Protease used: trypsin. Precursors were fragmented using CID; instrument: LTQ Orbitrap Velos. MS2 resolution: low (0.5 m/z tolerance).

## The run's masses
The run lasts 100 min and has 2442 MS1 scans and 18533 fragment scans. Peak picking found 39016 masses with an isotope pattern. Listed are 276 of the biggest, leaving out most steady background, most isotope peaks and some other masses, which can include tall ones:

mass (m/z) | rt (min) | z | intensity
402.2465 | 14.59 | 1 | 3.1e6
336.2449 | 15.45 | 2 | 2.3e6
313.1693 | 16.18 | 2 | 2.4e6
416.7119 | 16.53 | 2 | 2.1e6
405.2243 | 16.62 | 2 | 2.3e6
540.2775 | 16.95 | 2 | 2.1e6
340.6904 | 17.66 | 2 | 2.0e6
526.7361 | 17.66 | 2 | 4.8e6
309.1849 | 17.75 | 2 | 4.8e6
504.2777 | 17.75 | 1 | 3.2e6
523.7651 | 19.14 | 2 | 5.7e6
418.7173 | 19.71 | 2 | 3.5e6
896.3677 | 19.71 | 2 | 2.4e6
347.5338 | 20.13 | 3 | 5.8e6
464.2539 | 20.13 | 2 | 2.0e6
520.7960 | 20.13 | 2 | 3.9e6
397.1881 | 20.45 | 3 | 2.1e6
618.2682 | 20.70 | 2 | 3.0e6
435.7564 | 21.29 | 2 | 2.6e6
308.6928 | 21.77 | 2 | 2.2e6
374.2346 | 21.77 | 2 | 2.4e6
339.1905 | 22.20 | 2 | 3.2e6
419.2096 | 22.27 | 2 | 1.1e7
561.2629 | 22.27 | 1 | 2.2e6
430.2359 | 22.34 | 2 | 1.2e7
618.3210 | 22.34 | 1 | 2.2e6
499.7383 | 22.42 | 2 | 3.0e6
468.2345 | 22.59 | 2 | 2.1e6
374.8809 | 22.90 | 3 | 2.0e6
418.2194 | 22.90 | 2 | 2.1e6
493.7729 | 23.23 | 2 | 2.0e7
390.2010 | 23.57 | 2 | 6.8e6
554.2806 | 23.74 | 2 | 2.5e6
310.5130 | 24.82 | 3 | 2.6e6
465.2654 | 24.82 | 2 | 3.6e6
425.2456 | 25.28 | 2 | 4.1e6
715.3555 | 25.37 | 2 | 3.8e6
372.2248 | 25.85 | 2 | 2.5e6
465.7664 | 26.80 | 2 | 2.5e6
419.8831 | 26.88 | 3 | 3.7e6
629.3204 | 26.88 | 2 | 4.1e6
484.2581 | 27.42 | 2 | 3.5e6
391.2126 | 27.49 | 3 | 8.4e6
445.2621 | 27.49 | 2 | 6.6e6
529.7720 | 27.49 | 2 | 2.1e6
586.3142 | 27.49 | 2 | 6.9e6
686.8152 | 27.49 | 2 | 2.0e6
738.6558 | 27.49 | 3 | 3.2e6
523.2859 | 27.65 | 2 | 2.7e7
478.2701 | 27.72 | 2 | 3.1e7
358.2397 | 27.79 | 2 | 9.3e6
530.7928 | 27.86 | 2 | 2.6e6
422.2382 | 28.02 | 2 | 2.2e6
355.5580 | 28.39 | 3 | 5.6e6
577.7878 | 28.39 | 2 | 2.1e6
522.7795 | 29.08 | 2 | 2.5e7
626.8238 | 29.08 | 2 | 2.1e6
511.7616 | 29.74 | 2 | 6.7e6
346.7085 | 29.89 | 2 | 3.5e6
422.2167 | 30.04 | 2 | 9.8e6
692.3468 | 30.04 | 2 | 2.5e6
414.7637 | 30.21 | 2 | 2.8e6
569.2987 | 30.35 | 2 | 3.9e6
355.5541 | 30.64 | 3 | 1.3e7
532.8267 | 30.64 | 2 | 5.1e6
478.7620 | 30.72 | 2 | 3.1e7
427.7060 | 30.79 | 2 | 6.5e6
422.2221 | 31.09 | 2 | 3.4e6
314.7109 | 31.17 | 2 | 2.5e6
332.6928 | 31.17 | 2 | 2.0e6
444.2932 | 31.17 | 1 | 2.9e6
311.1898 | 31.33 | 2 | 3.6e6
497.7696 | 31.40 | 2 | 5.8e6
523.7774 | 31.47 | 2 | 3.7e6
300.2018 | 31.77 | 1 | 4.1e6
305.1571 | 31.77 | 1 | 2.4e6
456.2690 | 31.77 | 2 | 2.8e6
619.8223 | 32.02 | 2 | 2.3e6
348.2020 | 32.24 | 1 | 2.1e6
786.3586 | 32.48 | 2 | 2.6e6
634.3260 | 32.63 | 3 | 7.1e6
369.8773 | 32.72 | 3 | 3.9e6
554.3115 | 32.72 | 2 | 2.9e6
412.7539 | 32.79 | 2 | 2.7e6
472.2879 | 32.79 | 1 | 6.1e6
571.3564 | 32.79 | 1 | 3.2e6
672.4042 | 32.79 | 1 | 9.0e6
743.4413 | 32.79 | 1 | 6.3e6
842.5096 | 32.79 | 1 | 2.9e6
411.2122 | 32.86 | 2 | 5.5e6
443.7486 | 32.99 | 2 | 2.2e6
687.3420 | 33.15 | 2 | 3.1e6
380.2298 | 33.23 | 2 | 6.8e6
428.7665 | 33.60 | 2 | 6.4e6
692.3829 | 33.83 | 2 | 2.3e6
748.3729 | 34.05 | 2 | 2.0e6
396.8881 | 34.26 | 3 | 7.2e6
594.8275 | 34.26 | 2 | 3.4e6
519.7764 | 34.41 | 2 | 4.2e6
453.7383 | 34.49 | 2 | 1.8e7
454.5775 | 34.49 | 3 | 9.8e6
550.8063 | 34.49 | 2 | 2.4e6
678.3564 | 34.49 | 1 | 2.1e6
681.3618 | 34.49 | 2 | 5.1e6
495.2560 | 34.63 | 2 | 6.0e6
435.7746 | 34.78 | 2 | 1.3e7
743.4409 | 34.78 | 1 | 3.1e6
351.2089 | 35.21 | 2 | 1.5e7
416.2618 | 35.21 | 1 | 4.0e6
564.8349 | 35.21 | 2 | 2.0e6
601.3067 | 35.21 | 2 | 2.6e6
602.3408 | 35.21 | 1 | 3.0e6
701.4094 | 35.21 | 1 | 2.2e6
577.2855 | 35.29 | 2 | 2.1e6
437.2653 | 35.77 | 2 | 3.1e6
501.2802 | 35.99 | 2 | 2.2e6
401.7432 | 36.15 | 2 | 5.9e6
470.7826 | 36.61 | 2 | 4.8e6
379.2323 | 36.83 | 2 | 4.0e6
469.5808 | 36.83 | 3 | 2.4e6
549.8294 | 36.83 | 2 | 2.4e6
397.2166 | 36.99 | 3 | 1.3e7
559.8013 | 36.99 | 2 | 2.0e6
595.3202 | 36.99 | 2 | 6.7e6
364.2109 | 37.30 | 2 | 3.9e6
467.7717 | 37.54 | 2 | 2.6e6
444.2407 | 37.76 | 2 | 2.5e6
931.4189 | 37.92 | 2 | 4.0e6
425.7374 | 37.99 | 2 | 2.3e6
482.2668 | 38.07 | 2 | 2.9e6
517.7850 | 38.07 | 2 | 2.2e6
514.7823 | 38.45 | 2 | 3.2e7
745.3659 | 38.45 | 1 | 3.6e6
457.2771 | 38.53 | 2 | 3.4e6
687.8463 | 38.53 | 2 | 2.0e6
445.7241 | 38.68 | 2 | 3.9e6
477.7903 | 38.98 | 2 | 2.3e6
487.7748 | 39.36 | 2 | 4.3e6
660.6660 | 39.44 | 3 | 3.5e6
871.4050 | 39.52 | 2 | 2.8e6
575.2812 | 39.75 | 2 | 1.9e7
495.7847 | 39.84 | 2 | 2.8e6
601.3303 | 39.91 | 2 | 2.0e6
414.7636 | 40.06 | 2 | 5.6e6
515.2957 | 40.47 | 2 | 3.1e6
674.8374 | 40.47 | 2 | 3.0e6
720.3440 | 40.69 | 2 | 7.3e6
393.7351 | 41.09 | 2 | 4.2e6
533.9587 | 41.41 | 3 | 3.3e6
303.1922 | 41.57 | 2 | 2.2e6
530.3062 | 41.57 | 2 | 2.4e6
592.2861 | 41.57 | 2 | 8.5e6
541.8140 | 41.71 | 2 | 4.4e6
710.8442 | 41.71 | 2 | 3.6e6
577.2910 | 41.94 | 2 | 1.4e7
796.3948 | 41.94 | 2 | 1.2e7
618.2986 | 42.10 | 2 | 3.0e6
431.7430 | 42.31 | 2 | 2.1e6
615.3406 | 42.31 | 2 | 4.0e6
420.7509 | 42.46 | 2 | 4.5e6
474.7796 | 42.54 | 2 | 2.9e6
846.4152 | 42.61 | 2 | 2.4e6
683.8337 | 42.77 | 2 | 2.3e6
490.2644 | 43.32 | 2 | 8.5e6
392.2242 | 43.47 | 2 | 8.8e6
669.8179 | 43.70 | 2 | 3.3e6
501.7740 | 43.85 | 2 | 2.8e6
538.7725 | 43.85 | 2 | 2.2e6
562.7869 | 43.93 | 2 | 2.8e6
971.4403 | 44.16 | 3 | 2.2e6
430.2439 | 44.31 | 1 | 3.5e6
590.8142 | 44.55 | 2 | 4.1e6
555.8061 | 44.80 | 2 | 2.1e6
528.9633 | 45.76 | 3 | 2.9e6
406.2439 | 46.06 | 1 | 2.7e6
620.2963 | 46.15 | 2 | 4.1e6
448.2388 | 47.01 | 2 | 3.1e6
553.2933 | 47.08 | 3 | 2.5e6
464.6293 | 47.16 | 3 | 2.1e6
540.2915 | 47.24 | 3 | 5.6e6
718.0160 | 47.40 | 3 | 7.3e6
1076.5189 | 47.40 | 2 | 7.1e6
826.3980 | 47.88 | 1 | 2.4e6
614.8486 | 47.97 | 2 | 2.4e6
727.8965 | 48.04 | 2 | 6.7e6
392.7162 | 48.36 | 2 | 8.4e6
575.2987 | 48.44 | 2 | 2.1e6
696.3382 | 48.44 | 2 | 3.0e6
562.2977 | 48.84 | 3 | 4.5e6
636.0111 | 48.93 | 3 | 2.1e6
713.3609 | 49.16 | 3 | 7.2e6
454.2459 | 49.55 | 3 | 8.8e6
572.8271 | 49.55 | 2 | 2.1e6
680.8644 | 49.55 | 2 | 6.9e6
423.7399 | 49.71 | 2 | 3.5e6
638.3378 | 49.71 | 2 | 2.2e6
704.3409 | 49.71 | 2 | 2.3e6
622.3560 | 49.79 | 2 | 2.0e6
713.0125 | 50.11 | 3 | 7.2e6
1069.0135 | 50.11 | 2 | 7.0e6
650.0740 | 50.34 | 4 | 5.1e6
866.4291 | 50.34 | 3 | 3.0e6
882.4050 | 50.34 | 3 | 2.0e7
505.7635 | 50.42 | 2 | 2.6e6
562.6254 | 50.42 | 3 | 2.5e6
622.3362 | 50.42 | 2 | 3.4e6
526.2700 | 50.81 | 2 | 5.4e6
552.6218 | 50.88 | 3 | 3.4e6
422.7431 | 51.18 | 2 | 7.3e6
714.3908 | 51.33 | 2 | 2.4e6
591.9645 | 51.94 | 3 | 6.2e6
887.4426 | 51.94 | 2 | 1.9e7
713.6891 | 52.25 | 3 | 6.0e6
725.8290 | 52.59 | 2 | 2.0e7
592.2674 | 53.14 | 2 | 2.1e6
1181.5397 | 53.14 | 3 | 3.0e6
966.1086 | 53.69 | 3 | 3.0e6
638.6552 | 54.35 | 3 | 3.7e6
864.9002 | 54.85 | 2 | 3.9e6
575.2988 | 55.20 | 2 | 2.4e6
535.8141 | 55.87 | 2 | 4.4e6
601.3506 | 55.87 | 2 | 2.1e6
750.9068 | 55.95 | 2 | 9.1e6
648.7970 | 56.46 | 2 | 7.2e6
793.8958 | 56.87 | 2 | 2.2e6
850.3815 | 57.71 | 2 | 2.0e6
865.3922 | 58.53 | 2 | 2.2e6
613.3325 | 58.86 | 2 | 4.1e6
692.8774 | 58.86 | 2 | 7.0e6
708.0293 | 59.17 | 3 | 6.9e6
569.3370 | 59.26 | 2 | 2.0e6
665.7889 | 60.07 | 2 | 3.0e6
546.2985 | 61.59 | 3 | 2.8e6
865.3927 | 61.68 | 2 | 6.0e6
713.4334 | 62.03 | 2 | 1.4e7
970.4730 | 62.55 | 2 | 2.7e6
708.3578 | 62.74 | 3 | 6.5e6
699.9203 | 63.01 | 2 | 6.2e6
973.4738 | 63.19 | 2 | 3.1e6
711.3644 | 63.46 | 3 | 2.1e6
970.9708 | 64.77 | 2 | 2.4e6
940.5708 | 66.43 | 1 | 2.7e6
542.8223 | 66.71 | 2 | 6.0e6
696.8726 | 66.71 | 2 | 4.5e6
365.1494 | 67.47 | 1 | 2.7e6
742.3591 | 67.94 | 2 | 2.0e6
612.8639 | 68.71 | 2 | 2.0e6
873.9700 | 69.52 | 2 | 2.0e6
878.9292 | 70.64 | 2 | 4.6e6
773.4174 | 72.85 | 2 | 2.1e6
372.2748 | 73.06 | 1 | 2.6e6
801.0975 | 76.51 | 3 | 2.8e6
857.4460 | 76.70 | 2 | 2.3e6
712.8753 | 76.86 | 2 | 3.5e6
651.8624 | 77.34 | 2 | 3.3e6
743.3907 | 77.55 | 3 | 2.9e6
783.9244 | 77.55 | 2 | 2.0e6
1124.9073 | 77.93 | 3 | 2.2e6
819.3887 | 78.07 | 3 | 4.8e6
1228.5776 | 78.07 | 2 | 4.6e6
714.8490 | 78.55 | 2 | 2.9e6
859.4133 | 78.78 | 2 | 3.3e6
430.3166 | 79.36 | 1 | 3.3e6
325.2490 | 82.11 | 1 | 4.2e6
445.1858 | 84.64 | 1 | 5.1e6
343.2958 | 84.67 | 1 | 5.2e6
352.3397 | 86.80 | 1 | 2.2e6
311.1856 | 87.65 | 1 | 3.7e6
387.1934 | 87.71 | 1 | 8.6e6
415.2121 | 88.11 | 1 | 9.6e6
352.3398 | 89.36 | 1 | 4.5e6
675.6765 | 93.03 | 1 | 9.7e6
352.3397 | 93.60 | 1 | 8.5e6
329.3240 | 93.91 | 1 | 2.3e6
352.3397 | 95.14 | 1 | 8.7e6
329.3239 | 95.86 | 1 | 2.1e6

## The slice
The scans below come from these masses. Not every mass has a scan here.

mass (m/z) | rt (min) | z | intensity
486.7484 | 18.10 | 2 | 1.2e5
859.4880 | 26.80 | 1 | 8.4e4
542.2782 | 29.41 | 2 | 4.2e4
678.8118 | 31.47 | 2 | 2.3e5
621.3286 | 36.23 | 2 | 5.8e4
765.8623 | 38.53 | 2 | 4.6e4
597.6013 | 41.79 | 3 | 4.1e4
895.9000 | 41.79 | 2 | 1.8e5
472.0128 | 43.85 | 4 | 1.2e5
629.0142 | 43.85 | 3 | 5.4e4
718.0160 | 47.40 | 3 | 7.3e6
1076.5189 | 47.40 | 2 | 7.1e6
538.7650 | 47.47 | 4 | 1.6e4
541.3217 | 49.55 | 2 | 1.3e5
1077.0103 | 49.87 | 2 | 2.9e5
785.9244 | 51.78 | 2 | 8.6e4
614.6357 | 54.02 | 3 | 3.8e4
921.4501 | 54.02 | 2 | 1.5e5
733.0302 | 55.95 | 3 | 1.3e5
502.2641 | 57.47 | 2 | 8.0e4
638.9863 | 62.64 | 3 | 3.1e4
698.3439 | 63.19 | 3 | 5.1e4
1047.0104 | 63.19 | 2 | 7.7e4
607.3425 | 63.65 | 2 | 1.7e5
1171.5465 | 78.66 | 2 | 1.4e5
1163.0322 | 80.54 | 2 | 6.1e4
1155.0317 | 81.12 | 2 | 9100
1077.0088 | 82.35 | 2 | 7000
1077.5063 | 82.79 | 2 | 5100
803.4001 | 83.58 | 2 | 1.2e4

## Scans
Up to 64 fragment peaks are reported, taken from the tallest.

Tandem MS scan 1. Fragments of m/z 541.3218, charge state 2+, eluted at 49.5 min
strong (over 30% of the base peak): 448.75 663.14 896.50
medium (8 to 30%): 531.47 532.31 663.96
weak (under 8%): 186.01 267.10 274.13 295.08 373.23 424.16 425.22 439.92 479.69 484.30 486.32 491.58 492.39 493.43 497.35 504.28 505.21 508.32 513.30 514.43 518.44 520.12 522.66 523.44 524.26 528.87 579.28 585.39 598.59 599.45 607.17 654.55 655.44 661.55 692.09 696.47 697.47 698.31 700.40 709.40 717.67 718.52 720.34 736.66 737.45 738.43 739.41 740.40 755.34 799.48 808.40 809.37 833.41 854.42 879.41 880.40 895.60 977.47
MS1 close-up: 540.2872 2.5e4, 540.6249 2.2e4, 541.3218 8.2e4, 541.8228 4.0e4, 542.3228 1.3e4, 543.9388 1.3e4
Best candidate: NAPVDVLVVR, very strong
Explained peaks:
* 373.23 = y3
* 486.32 = y4
* 700.40 = y6
* 896.50 = y8
* 448.75 = y8^2
* 484.30 = y9^2
* 186.01 = b2
* 709.40 = b7
* 808.40 = b8
* 809.37 = b8 M+1

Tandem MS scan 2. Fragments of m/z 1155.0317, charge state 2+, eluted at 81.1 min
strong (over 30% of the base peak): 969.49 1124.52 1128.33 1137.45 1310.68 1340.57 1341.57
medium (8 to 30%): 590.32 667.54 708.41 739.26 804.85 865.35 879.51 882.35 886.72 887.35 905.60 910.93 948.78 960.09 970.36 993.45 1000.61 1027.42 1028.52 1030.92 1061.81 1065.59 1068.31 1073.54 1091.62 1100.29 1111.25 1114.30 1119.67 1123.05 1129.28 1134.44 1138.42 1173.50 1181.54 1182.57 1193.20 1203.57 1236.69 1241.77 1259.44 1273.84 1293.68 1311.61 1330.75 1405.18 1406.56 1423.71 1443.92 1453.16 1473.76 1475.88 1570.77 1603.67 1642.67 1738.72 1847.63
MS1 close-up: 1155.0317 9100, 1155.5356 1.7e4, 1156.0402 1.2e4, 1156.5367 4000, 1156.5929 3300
Best candidate: (-17.03)-QGDAAEIAFIELVDFDENMAK, strong
Explained peaks:
* 969.49 = y8
* 1068.31 = y9
* 1181.54 = y10
* 1310.68 = y11
* 1423.71 = y12
* 1570.77 = y13
* 739.26 = b8
* 1128.33 = b11
* 1340.57 = b13
* 1406.56 = y12-NH3
* 970.36 = y8 M+1
* 1129.28 = b11 M+1
* 1182.57 = y10 M+1
* 1311.61 = y11 M+1

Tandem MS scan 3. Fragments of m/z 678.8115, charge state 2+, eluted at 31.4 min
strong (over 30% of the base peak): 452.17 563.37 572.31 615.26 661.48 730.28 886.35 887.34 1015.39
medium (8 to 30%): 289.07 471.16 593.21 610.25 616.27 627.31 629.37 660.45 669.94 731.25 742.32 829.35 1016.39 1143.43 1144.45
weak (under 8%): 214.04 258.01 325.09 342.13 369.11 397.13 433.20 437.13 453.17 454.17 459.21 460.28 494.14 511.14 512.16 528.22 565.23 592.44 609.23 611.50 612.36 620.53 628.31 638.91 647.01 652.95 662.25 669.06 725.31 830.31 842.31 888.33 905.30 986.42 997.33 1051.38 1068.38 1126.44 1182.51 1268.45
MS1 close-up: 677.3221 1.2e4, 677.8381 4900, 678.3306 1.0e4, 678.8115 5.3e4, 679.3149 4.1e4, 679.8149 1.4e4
Best candidate: VNQEGVDYYNR, very strong
Explained peaks:
* 289.07 = y2
* 452.17 = y3
* 615.26 = y4
* 730.28 = y5
* 829.35 = y6
* 886.35 = y7
* 1015.39 = y8
* 1143.43 = y9
* 572.31 = y9^2
* 629.37 = y10^2
* 214.04 = b2
* 342.13 = b3
* 471.16 = b4
* 528.22 = b5
* 627.31 = b6
* 742.32 = b7
* 905.30 = b8
* 1068.38 = b9
* 1182.51 = b10
* 997.33 = y8-H2O
* 1126.44 = y9-NH3
* 563.37 = y9-H2O^2
* 325.09 = b3-NH3
* 454.17 = b4-NH3
* 511.14 = b5-NH3
* 609.23 = b6-H2O
* 610.25 = b6-NH3
* 725.31 = b7-NH3
* 1051.38 = b9-NH3
* 669.94 = precursor-H2O^2
* 616.27 = y4 M+1
* 628.31 = b6 M+1
* 731.25 = y5 M+1
* 830.31 = y6 M+1
* 887.34 = y7 M+1
* 1016.39 = y8 M+1
* 1144.45 = y9 M+1

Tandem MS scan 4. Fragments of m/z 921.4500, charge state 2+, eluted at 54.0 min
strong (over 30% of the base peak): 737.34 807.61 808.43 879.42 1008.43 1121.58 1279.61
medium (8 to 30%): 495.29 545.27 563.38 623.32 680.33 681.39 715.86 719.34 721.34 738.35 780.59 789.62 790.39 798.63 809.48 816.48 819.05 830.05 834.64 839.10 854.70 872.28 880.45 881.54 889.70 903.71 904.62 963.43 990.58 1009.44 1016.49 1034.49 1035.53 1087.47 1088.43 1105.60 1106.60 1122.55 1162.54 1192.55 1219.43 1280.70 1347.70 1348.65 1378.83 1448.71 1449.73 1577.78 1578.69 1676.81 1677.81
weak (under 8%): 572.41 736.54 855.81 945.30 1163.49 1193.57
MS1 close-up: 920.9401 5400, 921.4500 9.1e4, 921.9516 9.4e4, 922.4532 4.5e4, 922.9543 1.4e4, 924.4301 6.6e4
Best candidate: FSASAVSAIEAAGGKTEVM(+15.99), very strong
Explained peaks:
* 495.29 = y4
* 623.32 = y5
* 680.33 = y6
* 737.34 = y7
* 808.43 = y8
* 879.42 = y9
* 1008.43 = y10
* 1121.58 = y11
* 1192.55 = y12
* 1279.61 = y13
* 1378.83 = y14
* 1449.73 = y15
* 563.38 = b6
* 721.34 = b8
* 963.43 = b10
* 1034.49 = b11
* 1105.60 = b12
* 1162.54 = b13
* 1347.70 = b15
* 1448.71 = b16
* 1577.78 = b17
* 1676.81 = b18
* 719.34 = y7-H2O
* 545.27 = b6-H2O
* 816.48 = b9-H2O
* 945.30 = b10-H2O
* 1016.49 = b11-H2O
* 1087.47 = b12-H2O
* 839.10 = b18^2 or y18-H2O^2
* 681.39 = y6 M+1
* 738.35 = y7 M+1
* 809.48 = y8 M+1
* 880.45 = y9 M+1
* 1009.44 = y10 M+1
* 1035.53 = b11 M+1
* 1088.43 = b12-H2O M+1
* 1106.60 = b12 M+1
* 1122.55 = y11 M+1
* 1163.49 = b13 M+1
* 1193.57 = y12 M+1
* 1280.70 = y13 M+1
* 1348.65 = b15 M+1
* 1578.69 = b17 M+1

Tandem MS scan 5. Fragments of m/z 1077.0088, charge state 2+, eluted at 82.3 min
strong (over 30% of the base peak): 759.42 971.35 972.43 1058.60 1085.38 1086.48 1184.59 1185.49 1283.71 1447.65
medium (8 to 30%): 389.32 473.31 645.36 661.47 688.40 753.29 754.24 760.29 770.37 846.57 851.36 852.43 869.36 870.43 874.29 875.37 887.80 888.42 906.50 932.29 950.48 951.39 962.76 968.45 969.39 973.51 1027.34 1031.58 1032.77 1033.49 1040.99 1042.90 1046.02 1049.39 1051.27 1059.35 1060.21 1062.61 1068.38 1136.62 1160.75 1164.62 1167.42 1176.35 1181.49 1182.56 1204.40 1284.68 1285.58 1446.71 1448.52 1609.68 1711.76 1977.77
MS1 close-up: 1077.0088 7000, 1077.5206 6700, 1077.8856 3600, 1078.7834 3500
Best candidate: VPSGTTYYVVNPDN(+0.98)NENLR, weak or VPSGTTYYVVN(+0.98)PDNNENLR, very weak or VPSGTTYYVVNPDNNENLR isolated at M+1, very weak or VPSGTTYYVVNPDNN(+0.98)ENLR, very weak
Explained peaks, taking the likeliest candidate:
* 645.36 = y5
* 760.29 = y6
* 875.37 = y7
* 972.43 = y8
* 1086.48 = y9
* 1185.49 = y10
* 1447.65 = y12
* 1711.76 = y14
* 869.36 = b8
* 968.45 = b9
* 1181.49 = b11
* 688.40 = b7-H2O
* 851.36 = b8-H2O
* 950.48 = b9-H2O
* 1164.62 = b11-NH3
* 951.39 = b9-H2O M+1
* 973.51 = y8 M+1
* 1182.56 = b11 M+1
* 1448.52 = y12 M+1

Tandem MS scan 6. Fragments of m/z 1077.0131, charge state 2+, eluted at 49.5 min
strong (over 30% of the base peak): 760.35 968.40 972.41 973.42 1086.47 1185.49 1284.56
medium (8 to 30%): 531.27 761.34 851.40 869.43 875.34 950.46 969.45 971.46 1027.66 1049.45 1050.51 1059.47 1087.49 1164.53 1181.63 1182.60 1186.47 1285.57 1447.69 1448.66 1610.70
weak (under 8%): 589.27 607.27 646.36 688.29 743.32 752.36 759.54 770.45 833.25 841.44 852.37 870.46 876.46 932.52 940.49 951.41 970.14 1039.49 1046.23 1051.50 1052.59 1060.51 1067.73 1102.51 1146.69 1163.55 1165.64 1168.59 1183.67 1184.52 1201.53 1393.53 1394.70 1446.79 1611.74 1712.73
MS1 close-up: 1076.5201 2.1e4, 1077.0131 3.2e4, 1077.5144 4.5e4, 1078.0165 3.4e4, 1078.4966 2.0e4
Best candidate: VPSGTTYYVVNPDNN(+0.98)ENLR, moderate or VPSGTTYYVVNPDNNEN(+0.98)LR, very weak or VPSGTTYYVVNPDN(+0.98)NENLR, very weak
Explained peaks, taking the likeliest candidate:
* 531.27 = y4
* 646.36 = y5
* 760.35 = y6
* 875.34 = y7
* 972.41 = y8
* 1086.47 = y9
* 1185.49 = y10
* 1284.56 = y11
* 1447.69 = y12
* 1610.70 = y13
* 1027.66 = y18^2
* 869.43 = b8
* 968.40 = b9
* 1181.63 = b11
* 1393.53 = b13
* 743.32 = y6-NH3
* 1168.59 = y10-NH3
* 688.29 = b7-H2O
* 851.40 = b8-H2O
* 950.46 = b9-H2O
* 1049.45 = b10-H2O
* 1163.55 = b11-H2O
* 1164.53 = b11-NH3
* 841.44 = a8
* 940.49 = a9
* 1039.49 = a10
* 761.34 = y6 M+1
* 870.46 = b8 M+1
* 876.46 = y7 M+1
* 951.41 = b9-H2O M+1
* 969.45 = b9 M+1
* 973.42 = y8 M+1
* 1087.49 = y9 M+1
* 1165.64 = b11-NH3 M+1
* 1182.60 = b11 M+1
* 1186.47 = y10 M+1
* 1285.57 = y11 M+1
* 1394.70 = b13 M+1
* 1448.66 = y12 M+1
* 1611.74 = y13 M+1

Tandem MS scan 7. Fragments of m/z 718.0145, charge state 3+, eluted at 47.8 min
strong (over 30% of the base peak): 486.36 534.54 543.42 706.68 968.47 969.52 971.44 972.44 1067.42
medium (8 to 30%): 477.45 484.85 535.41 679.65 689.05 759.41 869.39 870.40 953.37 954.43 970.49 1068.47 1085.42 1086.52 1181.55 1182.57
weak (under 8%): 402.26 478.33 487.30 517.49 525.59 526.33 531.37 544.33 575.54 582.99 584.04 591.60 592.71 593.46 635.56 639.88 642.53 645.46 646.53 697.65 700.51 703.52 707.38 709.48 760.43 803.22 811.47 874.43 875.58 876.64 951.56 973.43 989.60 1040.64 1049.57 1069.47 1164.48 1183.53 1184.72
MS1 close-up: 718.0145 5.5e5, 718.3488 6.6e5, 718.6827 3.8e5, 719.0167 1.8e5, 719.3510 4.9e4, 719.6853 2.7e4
Best candidate: VPSGTTYYVVNPDNNENLR, very strong
Explained peaks:
* 402.26 = y3
* 531.37 = y4
* 645.46 = y5
* 759.41 = y6
* 874.43 = y7
* 971.44 = y8
* 486.36 = y8^2
* 1085.42 = y9
* 543.42 = y9^2
* 642.53 = y11^2
* 869.39 = b8
* 968.47 = b9
* 484.85 = b9^2
* 1067.42 = b10
* 534.54 = b10^2
* 1181.55 = b11
* 639.88 = b12^2
* 811.47 = b15^2
* 989.60 = b18^2
* 953.37 = y8-H2O
* 954.43 = y8-NH3
* 760.43 = y6 M+1
* 870.40 = b8 M+1
* 875.58 = y7 M+1
* 969.52 = b9 M+1
* 972.44 = y8 M+1
* 1068.47 = b10 M+1
* 1086.52 = y9 M+1
* 1182.57 = b11 M+1

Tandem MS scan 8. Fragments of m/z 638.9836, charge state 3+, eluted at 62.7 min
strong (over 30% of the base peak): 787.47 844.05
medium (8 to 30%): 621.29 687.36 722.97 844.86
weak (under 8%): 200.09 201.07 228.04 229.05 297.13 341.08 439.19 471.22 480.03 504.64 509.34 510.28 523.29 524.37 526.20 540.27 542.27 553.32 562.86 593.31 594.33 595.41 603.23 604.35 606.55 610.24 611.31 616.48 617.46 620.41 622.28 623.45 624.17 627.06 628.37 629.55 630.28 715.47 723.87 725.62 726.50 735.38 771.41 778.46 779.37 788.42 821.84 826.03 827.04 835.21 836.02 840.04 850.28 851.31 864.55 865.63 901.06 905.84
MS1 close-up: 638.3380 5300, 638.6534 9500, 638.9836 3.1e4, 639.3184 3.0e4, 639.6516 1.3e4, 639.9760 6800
Best candidate: N(+0.98)ILEASYDTKFEEINK, strong
Explained peaks:
* 687.36 = y11^2
* 722.97 = y12^2
* 787.47 = y13^2
* 844.05 = y14^2
* 229.05 = b2
* 778.46 = y13-H2O^2
* 611.31 = b6-H2O
* 201.07 = a2

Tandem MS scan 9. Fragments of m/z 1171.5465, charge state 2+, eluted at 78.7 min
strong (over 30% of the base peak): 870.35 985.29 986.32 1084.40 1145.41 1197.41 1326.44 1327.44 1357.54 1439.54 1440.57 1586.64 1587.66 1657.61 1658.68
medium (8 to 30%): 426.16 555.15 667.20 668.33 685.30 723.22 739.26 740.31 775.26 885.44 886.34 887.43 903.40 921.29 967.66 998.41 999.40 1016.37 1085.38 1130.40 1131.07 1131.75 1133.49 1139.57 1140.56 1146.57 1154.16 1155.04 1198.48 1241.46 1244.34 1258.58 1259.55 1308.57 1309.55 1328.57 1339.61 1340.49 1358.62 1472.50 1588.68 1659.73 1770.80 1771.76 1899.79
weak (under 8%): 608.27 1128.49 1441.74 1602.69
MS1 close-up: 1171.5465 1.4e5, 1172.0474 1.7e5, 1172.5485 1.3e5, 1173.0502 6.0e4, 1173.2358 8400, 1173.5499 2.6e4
Best candidate: QGDAAEIAFIELVDFDENM(+15.99)AK, very strong
Explained peaks:
* 608.27 = y5
* 723.22 = y6
* 870.35 = y7
* 985.29 = y8
* 1084.40 = y9
* 1197.41 = y10
* 1326.44 = y11
* 1439.54 = y12
* 1586.64 = y13
* 1657.61 = y14
* 1770.80 = y15
* 1899.79 = y16
* 685.30 = b7
* 903.40 = b9
* 1016.37 = b10
* 1145.41 = b11
* 1258.58 = b12
* 1357.54 = b13
* 1472.50 = b14
* 1309.55 = y11-NH3
* 426.16 = b5-NH3
* 555.15 = b6-NH3
* 667.20 = b7-H2O
* 668.33 = b7-NH3
* 739.26 = b8-NH3
* 998.41 = b10-H2O
* 999.40 = b10-NH3
* 1128.49 = b11-NH3
* 1241.46 = b12-NH3
* 1339.61 = b13-H2O
* 1340.49 = b13-NH3
* 1602.69 = b15-NH3
* 886.34 = b9-NH3 or y15^2
* 740.31 = b8-NH3 M+1
* 986.32 = y8 M+1
* 1085.38 = y9 M+1
* 1146.57 = b11 M+1
* 1198.48 = y10 M+1
* 1259.55 = b12 M+1
* 1327.44 = y11 M+1
* 1358.62 = b13 M+1
* 1440.57 = y12 M+1
* 1587.66 = y13 M+1
* 1771.76 = y15 M+1

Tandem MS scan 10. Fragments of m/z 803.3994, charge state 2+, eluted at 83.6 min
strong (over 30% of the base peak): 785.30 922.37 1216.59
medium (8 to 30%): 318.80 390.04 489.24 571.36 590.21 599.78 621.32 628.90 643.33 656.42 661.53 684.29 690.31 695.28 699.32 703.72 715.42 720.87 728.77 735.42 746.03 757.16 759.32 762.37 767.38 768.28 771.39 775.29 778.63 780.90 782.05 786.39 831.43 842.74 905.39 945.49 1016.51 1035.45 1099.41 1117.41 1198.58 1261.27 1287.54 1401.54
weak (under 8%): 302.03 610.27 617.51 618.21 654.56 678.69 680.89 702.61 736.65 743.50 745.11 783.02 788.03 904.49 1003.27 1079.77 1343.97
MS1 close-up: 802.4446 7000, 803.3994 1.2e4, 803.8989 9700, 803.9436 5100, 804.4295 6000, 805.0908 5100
Best candidate: DLVDQIFNATVANW, very strong
Explained peaks:
* 390.04 = y3
* 489.24 = y4
* 590.21 = y5
* 775.29 = y7
* 922.37 = y8
* 1035.45 = y9
* 571.36 = b5
* 684.29 = b6
* 831.43 = b7
* 945.49 = b8
* 1016.51 = b9
* 1117.41 = b10
* 1216.59 = b11
* 1287.54 = b12
* 1401.54 = b13
* 302.03 = y2-NH3
* 643.33 = y6-H2O
* 904.49 = y8-H2O
* 905.39 = y8-NH3
* 1099.41 = b10-H2O
* 1198.58 = b11-H2O
* 656.42 = a6

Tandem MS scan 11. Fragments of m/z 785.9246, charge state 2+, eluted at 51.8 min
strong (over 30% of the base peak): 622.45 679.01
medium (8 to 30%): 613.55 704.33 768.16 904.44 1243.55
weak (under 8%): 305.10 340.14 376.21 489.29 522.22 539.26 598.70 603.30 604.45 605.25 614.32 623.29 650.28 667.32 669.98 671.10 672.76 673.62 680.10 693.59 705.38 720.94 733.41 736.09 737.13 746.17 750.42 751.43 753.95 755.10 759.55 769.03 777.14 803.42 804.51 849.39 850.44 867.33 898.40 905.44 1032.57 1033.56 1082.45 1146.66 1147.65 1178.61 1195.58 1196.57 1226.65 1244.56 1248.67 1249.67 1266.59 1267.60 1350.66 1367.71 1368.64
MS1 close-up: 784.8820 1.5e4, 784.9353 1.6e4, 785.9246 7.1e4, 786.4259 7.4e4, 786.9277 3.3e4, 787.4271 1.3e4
Best candidate: VDLPNQTVTNLATGK, very strong
Explained peaks:
* 305.10 = y3
* 376.21 = y4
* 489.29 = y5
* 603.30 = y6
* 704.33 = y7
* 803.42 = y8
* 904.44 = y9
* 1032.57 = y10
* 1146.66 = y11
* 1243.55 = y12
* 622.45 = y12^2
* 679.01 = y13^2
* 667.32 = b6
* 768.16 = b7
* 867.33 = b8
* 1082.45 = b10
* 1195.58 = b11
* 1266.59 = b12
* 1367.71 = b13
* 613.55 = y12-H2O^2
* 705.38 = y7 M+1
* 769.03 = b7 M+1
* 804.51 = y8 M+1
* 905.44 = y9 M+1
* 1033.56 = y10 M+1
* 1147.65 = y11 M+1
* 1244.56 = y12 M+1
* 1267.60 = b12 M+1
* 1368.64 = b13 M+1

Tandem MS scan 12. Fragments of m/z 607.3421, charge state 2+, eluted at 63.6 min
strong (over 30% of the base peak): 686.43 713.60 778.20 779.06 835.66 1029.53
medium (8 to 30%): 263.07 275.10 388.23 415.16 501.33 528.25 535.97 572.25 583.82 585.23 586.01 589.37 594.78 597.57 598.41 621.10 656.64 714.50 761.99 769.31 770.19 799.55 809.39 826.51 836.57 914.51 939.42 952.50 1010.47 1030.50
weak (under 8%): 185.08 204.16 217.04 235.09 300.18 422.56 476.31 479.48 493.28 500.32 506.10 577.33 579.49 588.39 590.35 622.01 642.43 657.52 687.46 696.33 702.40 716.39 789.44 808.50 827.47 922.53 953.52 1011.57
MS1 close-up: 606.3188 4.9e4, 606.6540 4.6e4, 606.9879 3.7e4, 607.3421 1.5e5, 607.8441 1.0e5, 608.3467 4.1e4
Best candidate: AIDDLNAIIAGK, very strong
Explained peaks:
* 204.16 = y2
* 275.10 = y3
* 388.23 = y4
* 501.33 = y5
* 572.25 = y6
* 686.43 = y7
* 799.55 = y8
* 914.51 = y9
* 1029.53 = y10
* 185.08 = b2
* 300.18 = b3
* 415.16 = b4
* 528.25 = b5
* 642.43 = b6
* 713.60 = b7
* 826.51 = b8
* 939.42 = b9
* 1010.47 = b10
* 696.33 = b7-NH3
* 808.50 = b8-H2O
* 809.39 = b8-NH3
* 922.53 = b9-NH3
* 500.32 = a5
* 598.41 = precursor-H2O^2
* 687.46 = y7 M+1
* 714.50 = b7 M+1
* 827.47 = b8 M+1
* 1030.50 = y10 M+1

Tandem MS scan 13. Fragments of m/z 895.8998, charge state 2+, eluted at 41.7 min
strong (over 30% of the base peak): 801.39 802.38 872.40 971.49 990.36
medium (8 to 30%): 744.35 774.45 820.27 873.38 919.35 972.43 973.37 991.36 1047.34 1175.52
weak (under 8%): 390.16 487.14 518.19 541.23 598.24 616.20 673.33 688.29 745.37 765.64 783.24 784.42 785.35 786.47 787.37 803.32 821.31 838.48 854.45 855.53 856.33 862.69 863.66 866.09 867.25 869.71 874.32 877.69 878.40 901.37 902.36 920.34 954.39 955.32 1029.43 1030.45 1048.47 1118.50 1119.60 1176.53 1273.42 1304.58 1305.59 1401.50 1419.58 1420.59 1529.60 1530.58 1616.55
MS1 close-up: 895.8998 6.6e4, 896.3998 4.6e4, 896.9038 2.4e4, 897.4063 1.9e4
Best candidate: QDQDEGFVAGPEQQSR, very strong
Explained peaks:
* 390.16 = y3
* 518.19 = y4
* 744.35 = y6
* 801.39 = y7
* 872.40 = y8
* 971.49 = y9
* 1118.50 = y10
* 1175.52 = y11
* 1304.58 = y12
* 1419.58 = y13
* 774.45 = y14^2
* 487.14 = b4
* 616.20 = b5
* 673.33 = b6
* 820.27 = b7
* 919.35 = b8
* 990.36 = b9
* 1047.34 = b10
* 1273.42 = b12
* 1401.50 = b13
* 1616.55 = b15
* 783.24 = y7-H2O
* 784.42 = y7-NH3
* 854.45 = y8-H2O
* 954.39 = y9-NH3
* 598.24 = b5-H2O
* 901.37 = b8-H2O
* 1029.43 = b10-H2O
* 745.37 = y6 M+1
* 802.38 = y7 M+1
* 821.31 = b7 M+1
* 873.38 = y8 M+1
* 920.34 = b8 M+1
* 972.43 = y9 M+1
* 991.36 = b9 M+1
* 1048.47 = b10 M+1
* 1119.60 = y10 M+1
* 1176.53 = y11 M+1
* 1305.59 = y12 M+1
* 1420.59 = y13 M+1

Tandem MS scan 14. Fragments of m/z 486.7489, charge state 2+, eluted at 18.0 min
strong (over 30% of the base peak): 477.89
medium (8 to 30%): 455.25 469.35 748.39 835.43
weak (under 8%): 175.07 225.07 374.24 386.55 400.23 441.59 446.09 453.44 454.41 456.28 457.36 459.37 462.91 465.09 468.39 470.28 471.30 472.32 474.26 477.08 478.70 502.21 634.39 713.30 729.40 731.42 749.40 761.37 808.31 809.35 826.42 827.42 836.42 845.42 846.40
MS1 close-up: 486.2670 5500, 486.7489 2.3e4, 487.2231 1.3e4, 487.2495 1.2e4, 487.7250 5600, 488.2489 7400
Best candidate: HSNYPGGLK, very strong
Explained peaks:
* 471.30 = y5
* 634.39 = y6
* 748.39 = y7
* 835.43 = y8
* 225.07 = b2
* 502.21 = b4
* 713.30 = b7
* 826.42 = b8
* 454.41 = y5-NH3
* 808.31 = b8-H2O
* 477.89 = precursor-H2O^2
* 472.32 = y5 M+1
* 749.40 = y7 M+1
* 827.42 = b8 M+1
* 836.42 = y8 M+1

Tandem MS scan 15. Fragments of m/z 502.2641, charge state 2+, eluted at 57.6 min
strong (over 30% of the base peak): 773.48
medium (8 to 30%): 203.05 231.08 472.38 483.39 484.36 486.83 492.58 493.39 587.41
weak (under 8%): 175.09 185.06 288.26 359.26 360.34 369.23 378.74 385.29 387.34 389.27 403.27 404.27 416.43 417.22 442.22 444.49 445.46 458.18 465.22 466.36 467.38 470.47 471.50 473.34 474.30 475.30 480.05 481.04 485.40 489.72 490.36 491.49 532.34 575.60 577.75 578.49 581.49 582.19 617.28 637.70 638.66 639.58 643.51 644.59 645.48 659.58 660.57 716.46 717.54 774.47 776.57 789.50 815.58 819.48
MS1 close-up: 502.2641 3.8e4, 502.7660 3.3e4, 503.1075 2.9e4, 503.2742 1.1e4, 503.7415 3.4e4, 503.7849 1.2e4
Best candidate: TEWDLALR, very strong
Explained peaks:
* 175.09 = y1
* 288.26 = y2
* 359.26 = y3
* 472.38 = y4
* 587.41 = y5
* 773.48 = y6
* 231.08 = b2
* 417.22 = b3
* 532.34 = b4
* 716.46 = b6
* 203.05 = a2
* 389.27 = a3
* 493.39 = precursor-H2O^2
* 360.34 = y3 M+1
* 473.34 = y4 M+1
* 717.54 = b6 M+1
* 774.47 = y6 M+1

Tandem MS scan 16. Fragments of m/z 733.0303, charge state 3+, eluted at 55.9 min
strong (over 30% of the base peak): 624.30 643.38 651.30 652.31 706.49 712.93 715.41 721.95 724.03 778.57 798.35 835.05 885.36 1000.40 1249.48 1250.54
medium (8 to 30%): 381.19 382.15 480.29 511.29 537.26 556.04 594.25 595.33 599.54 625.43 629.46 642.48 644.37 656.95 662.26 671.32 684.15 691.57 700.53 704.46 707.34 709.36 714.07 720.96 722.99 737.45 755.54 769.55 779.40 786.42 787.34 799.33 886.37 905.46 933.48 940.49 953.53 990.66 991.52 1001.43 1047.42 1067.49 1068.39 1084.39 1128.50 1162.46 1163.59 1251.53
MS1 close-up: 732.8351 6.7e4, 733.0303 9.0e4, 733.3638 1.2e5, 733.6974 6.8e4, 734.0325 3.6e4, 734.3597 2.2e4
Best candidate: EKASIILGQEQDSFGGGFDAK, very strong
Explained peaks:
* 480.29 = y4
* 537.26 = y5
* 594.25 = y6
* 651.30 = y7
* 798.35 = y8
* 885.36 = y9
* 1000.40 = y10
* 1128.50 = y11
* 629.46 = y12^2
* 721.95 = y14^2
* 778.57 = y15^2
* 835.05 = y16^2
* 642.48 = b6
* 755.54 = b7
* 940.49 = b9
* 599.54 = b11^2
* 656.95 = b12^2
* 700.53 = b13^2
* 990.66 = b19^2
* 511.29 = b5-H2O
* 737.45 = b7-H2O
* 595.33 = y6 M+1
* 652.31 = y7 M+1
* 799.33 = y8 M+1
* 886.37 = y9 M+1
* 1001.43 = y10 M+1

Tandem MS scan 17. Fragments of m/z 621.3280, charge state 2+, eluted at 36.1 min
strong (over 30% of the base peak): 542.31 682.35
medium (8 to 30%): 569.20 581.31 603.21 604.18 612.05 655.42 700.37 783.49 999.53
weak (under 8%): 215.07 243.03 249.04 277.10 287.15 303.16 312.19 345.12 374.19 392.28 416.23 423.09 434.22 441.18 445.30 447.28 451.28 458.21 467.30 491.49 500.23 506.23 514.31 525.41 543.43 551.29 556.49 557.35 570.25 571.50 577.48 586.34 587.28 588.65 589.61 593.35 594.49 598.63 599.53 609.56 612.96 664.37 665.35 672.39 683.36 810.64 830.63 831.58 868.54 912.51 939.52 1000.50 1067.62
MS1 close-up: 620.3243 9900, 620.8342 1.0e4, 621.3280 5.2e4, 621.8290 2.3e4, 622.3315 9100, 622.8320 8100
Best candidate: ELSEQLPAAQR, very strong
Explained peaks:
* 303.16 = y2
* 374.19 = y3
* 445.30 = y4
* 542.31 = y5
* 655.42 = y6
* 783.49 = y7
* 392.28 = y7^2
* 912.51 = y8
* 999.53 = y9
* 587.28 = b5
* 700.37 = b6
* 939.52 = b9
* 312.19 = b3-H2O
* 441.18 = b4-H2O
* 569.20 = b5-H2O
* 682.35 = b6-H2O
* 215.07 = a2
* 672.39 = a6
* 612.05 = precursor-H2O^2
* 543.43 = y5 M+1
* 1000.50 = y9 M+1

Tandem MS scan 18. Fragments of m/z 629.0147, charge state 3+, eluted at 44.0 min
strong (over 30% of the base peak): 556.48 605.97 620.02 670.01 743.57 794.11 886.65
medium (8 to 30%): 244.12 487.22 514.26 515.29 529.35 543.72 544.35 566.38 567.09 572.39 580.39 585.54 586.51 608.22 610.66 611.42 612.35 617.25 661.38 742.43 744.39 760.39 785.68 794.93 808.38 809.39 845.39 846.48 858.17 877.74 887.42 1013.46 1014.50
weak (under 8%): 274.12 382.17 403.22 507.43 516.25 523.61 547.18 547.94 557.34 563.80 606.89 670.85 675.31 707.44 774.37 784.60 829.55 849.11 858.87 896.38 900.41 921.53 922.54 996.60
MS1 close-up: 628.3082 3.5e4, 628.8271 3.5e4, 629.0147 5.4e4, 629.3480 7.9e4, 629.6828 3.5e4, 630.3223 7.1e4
Best candidate: IGGATFQVPTEIRPDRK, very strong
Explained peaks:
* 784.60 = y6
* 556.48 = y9^2
* 605.97 = y10^2
* 670.01 = y11^2
* 743.57 = y12^2
* 794.11 = y13^2
* 829.55 = y14^2
* 858.17 = y15^2
* 886.65 = y16^2
* 675.31 = b7
* 774.37 = b8
* 487.22 = b10^2
* 608.22 = b12^2
* 996.60 = y8-H2O
* 849.11 = y15-H2O^2
* 382.17 = b5-H2O
* 529.35 = b6-H2O

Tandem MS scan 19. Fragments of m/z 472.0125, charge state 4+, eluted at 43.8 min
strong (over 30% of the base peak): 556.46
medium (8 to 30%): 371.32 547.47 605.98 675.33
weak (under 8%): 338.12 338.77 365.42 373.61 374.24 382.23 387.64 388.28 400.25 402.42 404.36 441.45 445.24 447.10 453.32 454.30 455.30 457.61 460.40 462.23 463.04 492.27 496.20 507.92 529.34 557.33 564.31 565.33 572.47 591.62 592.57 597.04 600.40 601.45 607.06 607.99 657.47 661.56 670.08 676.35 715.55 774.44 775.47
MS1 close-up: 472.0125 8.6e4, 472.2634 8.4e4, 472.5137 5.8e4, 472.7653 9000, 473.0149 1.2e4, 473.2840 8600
Same neutral mass as scan 18, in a different charge state and at about the same time. Recurring here: that scan's b7, b8, y9^2, y10^2 and y11^2.
Best candidate: IGGATFQVPTEIRPDRK, very strong
Explained peaks:
* 556.46 = y9^2
* 371.32 = y9^3
* 605.98 = y10^2
* 670.08 = y11^2
* 675.33 = b7
* 774.44 = b8
* 676.35 = b7 M+1
* 775.47 = b8 M+1

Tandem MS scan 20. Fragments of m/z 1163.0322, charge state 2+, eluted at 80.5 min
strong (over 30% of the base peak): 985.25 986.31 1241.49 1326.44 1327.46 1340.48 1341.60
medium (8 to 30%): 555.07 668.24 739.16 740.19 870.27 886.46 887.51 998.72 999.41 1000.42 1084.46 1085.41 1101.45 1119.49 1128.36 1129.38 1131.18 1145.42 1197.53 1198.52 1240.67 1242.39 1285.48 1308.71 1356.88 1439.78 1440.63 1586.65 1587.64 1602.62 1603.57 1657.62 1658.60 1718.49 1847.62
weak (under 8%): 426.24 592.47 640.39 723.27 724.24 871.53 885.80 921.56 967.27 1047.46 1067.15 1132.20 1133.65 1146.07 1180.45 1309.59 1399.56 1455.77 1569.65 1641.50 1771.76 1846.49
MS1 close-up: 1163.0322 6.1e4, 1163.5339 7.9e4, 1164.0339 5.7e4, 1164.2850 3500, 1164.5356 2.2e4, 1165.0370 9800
Against scan 2, this peptide measures about 16.00 Da heavier. Shared peaks include scan 2's b8, b11 and b13. Shifted by that mass: that scan's y8 to 985.25, y9 to 1084.46, y10 to 1197.53, y11 to 1326.44, y13 to 1586.65.
Best candidate: (-17.03)-QGDAAEIAFIELVDFDENM(+15.99)AK, very strong
Explained peaks:
* 723.27 = y6
* 870.27 = y7
* 985.25 = y8
* 1084.46 = y9
* 1197.53 = y10
* 1326.44 = y11
* 1586.65 = y13
* 1657.62 = y14
* 885.80 = y15^2
* 555.07 = b6
* 668.24 = b7
* 739.16 = b8
* 999.41 = b10
* 1128.36 = b11
* 1241.49 = b12
* 1340.48 = b13
* 1602.62 = b15
* 967.27 = y8-H2O
* 1067.15 = y9-NH3
* 1180.45 = y10-NH3
* 1569.65 = y13-NH3
* 740.19 = b8 M+1
* 986.31 = y8 M+1
* 1000.42 = b10 M+1
* 1129.38 = b11 M+1
* 1242.39 = b12 M+1
* 1327.46 = y11 M+1
* 1341.60 = b13 M+1
* 1587.64 = y13 M+1
* 1603.57 = b15 M+1
* 1658.60 = y14 M+1

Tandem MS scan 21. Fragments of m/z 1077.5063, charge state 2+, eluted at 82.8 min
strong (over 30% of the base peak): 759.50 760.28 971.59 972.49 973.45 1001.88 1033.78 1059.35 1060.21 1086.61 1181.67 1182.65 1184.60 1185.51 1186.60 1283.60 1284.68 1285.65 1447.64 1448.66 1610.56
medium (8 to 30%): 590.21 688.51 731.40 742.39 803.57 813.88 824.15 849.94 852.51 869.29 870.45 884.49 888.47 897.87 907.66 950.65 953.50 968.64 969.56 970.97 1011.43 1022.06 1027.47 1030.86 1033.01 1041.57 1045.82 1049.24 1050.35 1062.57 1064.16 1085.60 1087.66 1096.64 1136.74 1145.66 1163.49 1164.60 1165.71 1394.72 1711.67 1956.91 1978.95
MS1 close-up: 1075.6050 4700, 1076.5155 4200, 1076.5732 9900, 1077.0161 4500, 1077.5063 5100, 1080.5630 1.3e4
Best candidate: VPSGTTYYVVN(+0.98)PDNNENLR isolated at M+1, moderate or VPSGTTYYVVNPDNN(+0.98)ENLR isolated at M+1, very weak
Explained peaks, taking the likeliest candidate:
* 759.50 = y6
* 971.59 = y8
* 1086.61 = y9
* 1185.51 = y10
* 1284.68 = y11
* 1447.64 = y12
* 1610.56 = y13
* 1711.67 = y14
* 1956.91 = y17
* 1027.47 = y18^2
* 869.29 = b8
* 968.64 = b9
* 1182.65 = b11
* 1394.72 = b13
* 1978.95 = b18
* 742.39 = y6-NH3
* 953.50 = y8-H2O
* 688.51 = b7-H2O
* 950.65 = b9-H2O
* 1164.60 = b11-H2O
* 1165.71 = b11-NH3
* 1087.66 = y9 M+1
* 1186.60 = y10 M+1
* 1285.65 = y11 M+1
* 1448.66 = y12 M+1

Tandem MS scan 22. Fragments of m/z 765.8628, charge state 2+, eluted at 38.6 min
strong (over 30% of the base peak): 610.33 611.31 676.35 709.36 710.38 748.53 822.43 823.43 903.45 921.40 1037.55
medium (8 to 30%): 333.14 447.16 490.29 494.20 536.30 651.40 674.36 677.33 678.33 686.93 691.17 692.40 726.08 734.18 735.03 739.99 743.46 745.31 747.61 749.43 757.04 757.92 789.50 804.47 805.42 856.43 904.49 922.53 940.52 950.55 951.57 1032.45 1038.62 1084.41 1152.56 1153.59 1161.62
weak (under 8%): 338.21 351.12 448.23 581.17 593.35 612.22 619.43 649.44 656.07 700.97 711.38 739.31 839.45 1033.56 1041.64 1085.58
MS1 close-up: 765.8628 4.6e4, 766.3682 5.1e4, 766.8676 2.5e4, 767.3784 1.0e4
Best candidate: SAGYDSQIVYNSAR, very strong
Explained peaks:
* 333.14 = y3
* 447.16 = y4
* 610.33 = y5
* 709.36 = y6
* 822.43 = y7
* 950.55 = y8
* 1037.55 = y9
* 1152.56 = y10
* 686.93 = y12^2
* 494.20 = b5
* 581.17 = b6
* 921.40 = b9
* 1084.41 = b10
* 593.35 = y5-NH3
* 649.44 = y11-H2O^2
* 903.45 = b9-H2O
* 351.12 = a4
* 757.04 = precursor-H2O^2
* 448.23 = y4 M+1
* 611.31 = y5 M+1
* 710.38 = y6 M+1
* 823.43 = y7 M+1
* 904.49 = b9-H2O M+1
* 922.53 = b9 M+1
* 951.57 = y8 M+1
* 1038.62 = y9 M+1
* 1085.58 = b10 M+1
* 1153.59 = y10 M+1

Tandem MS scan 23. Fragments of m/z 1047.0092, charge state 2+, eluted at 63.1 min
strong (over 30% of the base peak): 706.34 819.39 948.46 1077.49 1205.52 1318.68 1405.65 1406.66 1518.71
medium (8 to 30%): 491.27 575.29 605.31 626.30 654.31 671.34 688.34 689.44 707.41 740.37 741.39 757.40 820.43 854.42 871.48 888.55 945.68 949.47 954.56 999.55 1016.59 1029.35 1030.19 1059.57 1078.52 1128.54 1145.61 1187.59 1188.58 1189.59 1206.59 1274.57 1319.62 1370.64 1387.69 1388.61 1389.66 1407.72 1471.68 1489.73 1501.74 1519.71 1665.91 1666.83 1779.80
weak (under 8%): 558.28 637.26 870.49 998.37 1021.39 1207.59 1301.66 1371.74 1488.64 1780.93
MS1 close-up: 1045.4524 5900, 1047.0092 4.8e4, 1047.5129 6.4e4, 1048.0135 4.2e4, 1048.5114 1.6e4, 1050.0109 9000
Best candidate: ANQNFLSLQEELTNTENK, very strong
Explained peaks:
* 491.27 = y4
* 605.31 = y5
* 706.34 = y6
* 819.39 = y7
* 948.46 = y8
* 1077.49 = y9
* 1205.52 = y10
* 1318.68 = y11
* 1405.65 = y12
* 1518.71 = y13
* 1665.91 = y14
* 1779.80 = y15
* 954.56 = y16^2
* 575.29 = b5
* 688.34 = b6
* 888.55 = b8
* 1016.59 = b9
* 1145.61 = b10
* 1274.57 = b11
* 1387.69 = b12
* 1488.64 = b13
* 1187.59 = y10-H2O
* 1188.58 = y10-NH3
* 1301.66 = y11-NH3
* 1388.61 = y12-NH3
* 1501.74 = y13-NH3
* 558.28 = b5-NH3
* 671.34 = b6-NH3
* 757.40 = b7-H2O
* 870.49 = b8-H2O
* 871.48 = b8-NH3
* 998.37 = b9-H2O
* 999.55 = b9-NH3
* 1128.54 = b10-NH3
* 1370.64 = b12-NH3
* 1471.68 = b13-NH3
* 707.41 = y6 M+1
* 820.43 = y7 M+1
* 949.47 = y8 M+1
* 1078.52 = y9 M+1
* 1189.59 = y10-NH3 M+1
* 1206.59 = y10 M+1
* 1319.62 = y11 M+1
* 1371.74 = b12-NH3 M+1
* 1389.66 = y12-NH3 M+1
* 1406.66 = y12 M+1
* 1519.71 = y13 M+1
* 1666.83 = y14 M+1
* 1780.93 = y15 M+1

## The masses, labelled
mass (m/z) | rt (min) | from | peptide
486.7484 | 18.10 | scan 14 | HSNYPGGLK
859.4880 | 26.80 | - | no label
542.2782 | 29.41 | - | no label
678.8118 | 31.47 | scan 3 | VNQEGVDYYNR
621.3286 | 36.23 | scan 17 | ELSEQLPAAQR
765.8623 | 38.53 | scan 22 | SAGYDSQIVYNSAR
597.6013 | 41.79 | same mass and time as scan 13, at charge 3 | QDQDEGFVAGPEQQSR
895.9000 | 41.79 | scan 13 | QDQDEGFVAGPEQQSR
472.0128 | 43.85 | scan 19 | IGGATFQVPTEIRPDRK
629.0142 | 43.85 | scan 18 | IGGATFQVPTEIRPDRK
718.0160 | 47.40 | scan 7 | VPSGTTYYVVNPDNNENLR
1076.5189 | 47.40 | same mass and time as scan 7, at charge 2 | VPSGTTYYVVNPDNNENLR
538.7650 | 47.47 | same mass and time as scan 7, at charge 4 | VPSGTTYYVVNPDNNENLR
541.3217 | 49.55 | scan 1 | NAPVDVLVVR
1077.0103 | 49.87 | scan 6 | VPSGTTYYVVNPDNN(+0.98)ENLR (site uncertain)
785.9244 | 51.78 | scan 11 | VDLPNQTVTNLATGK
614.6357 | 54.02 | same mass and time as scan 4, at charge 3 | FSASAVSAIEAAGGKTEVM(+15.99)
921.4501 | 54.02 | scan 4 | FSASAVSAIEAAGGKTEVM(+15.99)
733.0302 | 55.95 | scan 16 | EKASIILGQEQDSFGGGFDAK
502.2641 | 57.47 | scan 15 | TEWDLALR
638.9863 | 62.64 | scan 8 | N(+0.98)ILEASYDTKFEEINK
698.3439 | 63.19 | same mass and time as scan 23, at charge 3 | ANQNFLSLQEELTNTENK
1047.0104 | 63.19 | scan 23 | ANQNFLSLQEELTNTENK
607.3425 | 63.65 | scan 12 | AIDDLNAIIAGK
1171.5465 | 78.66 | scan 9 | QGDAAEIAFIELVDFDENM(+15.99)AK
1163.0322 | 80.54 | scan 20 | (-17.03)-QGDAAEIAFIELVDFDENM(+15.99)AK
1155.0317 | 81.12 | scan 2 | (-17.03)-QGDAAEIAFIELVDFDENMAK
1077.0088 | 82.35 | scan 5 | VPSGTTYYVVNPDN(+0.98)NENLR (modification uncertain)
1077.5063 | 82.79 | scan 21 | VPSGTTYYVVN(+0.98)PDNNENLR isolated at M+1 (uncertain)
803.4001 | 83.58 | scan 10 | DLVDQIFNATVANW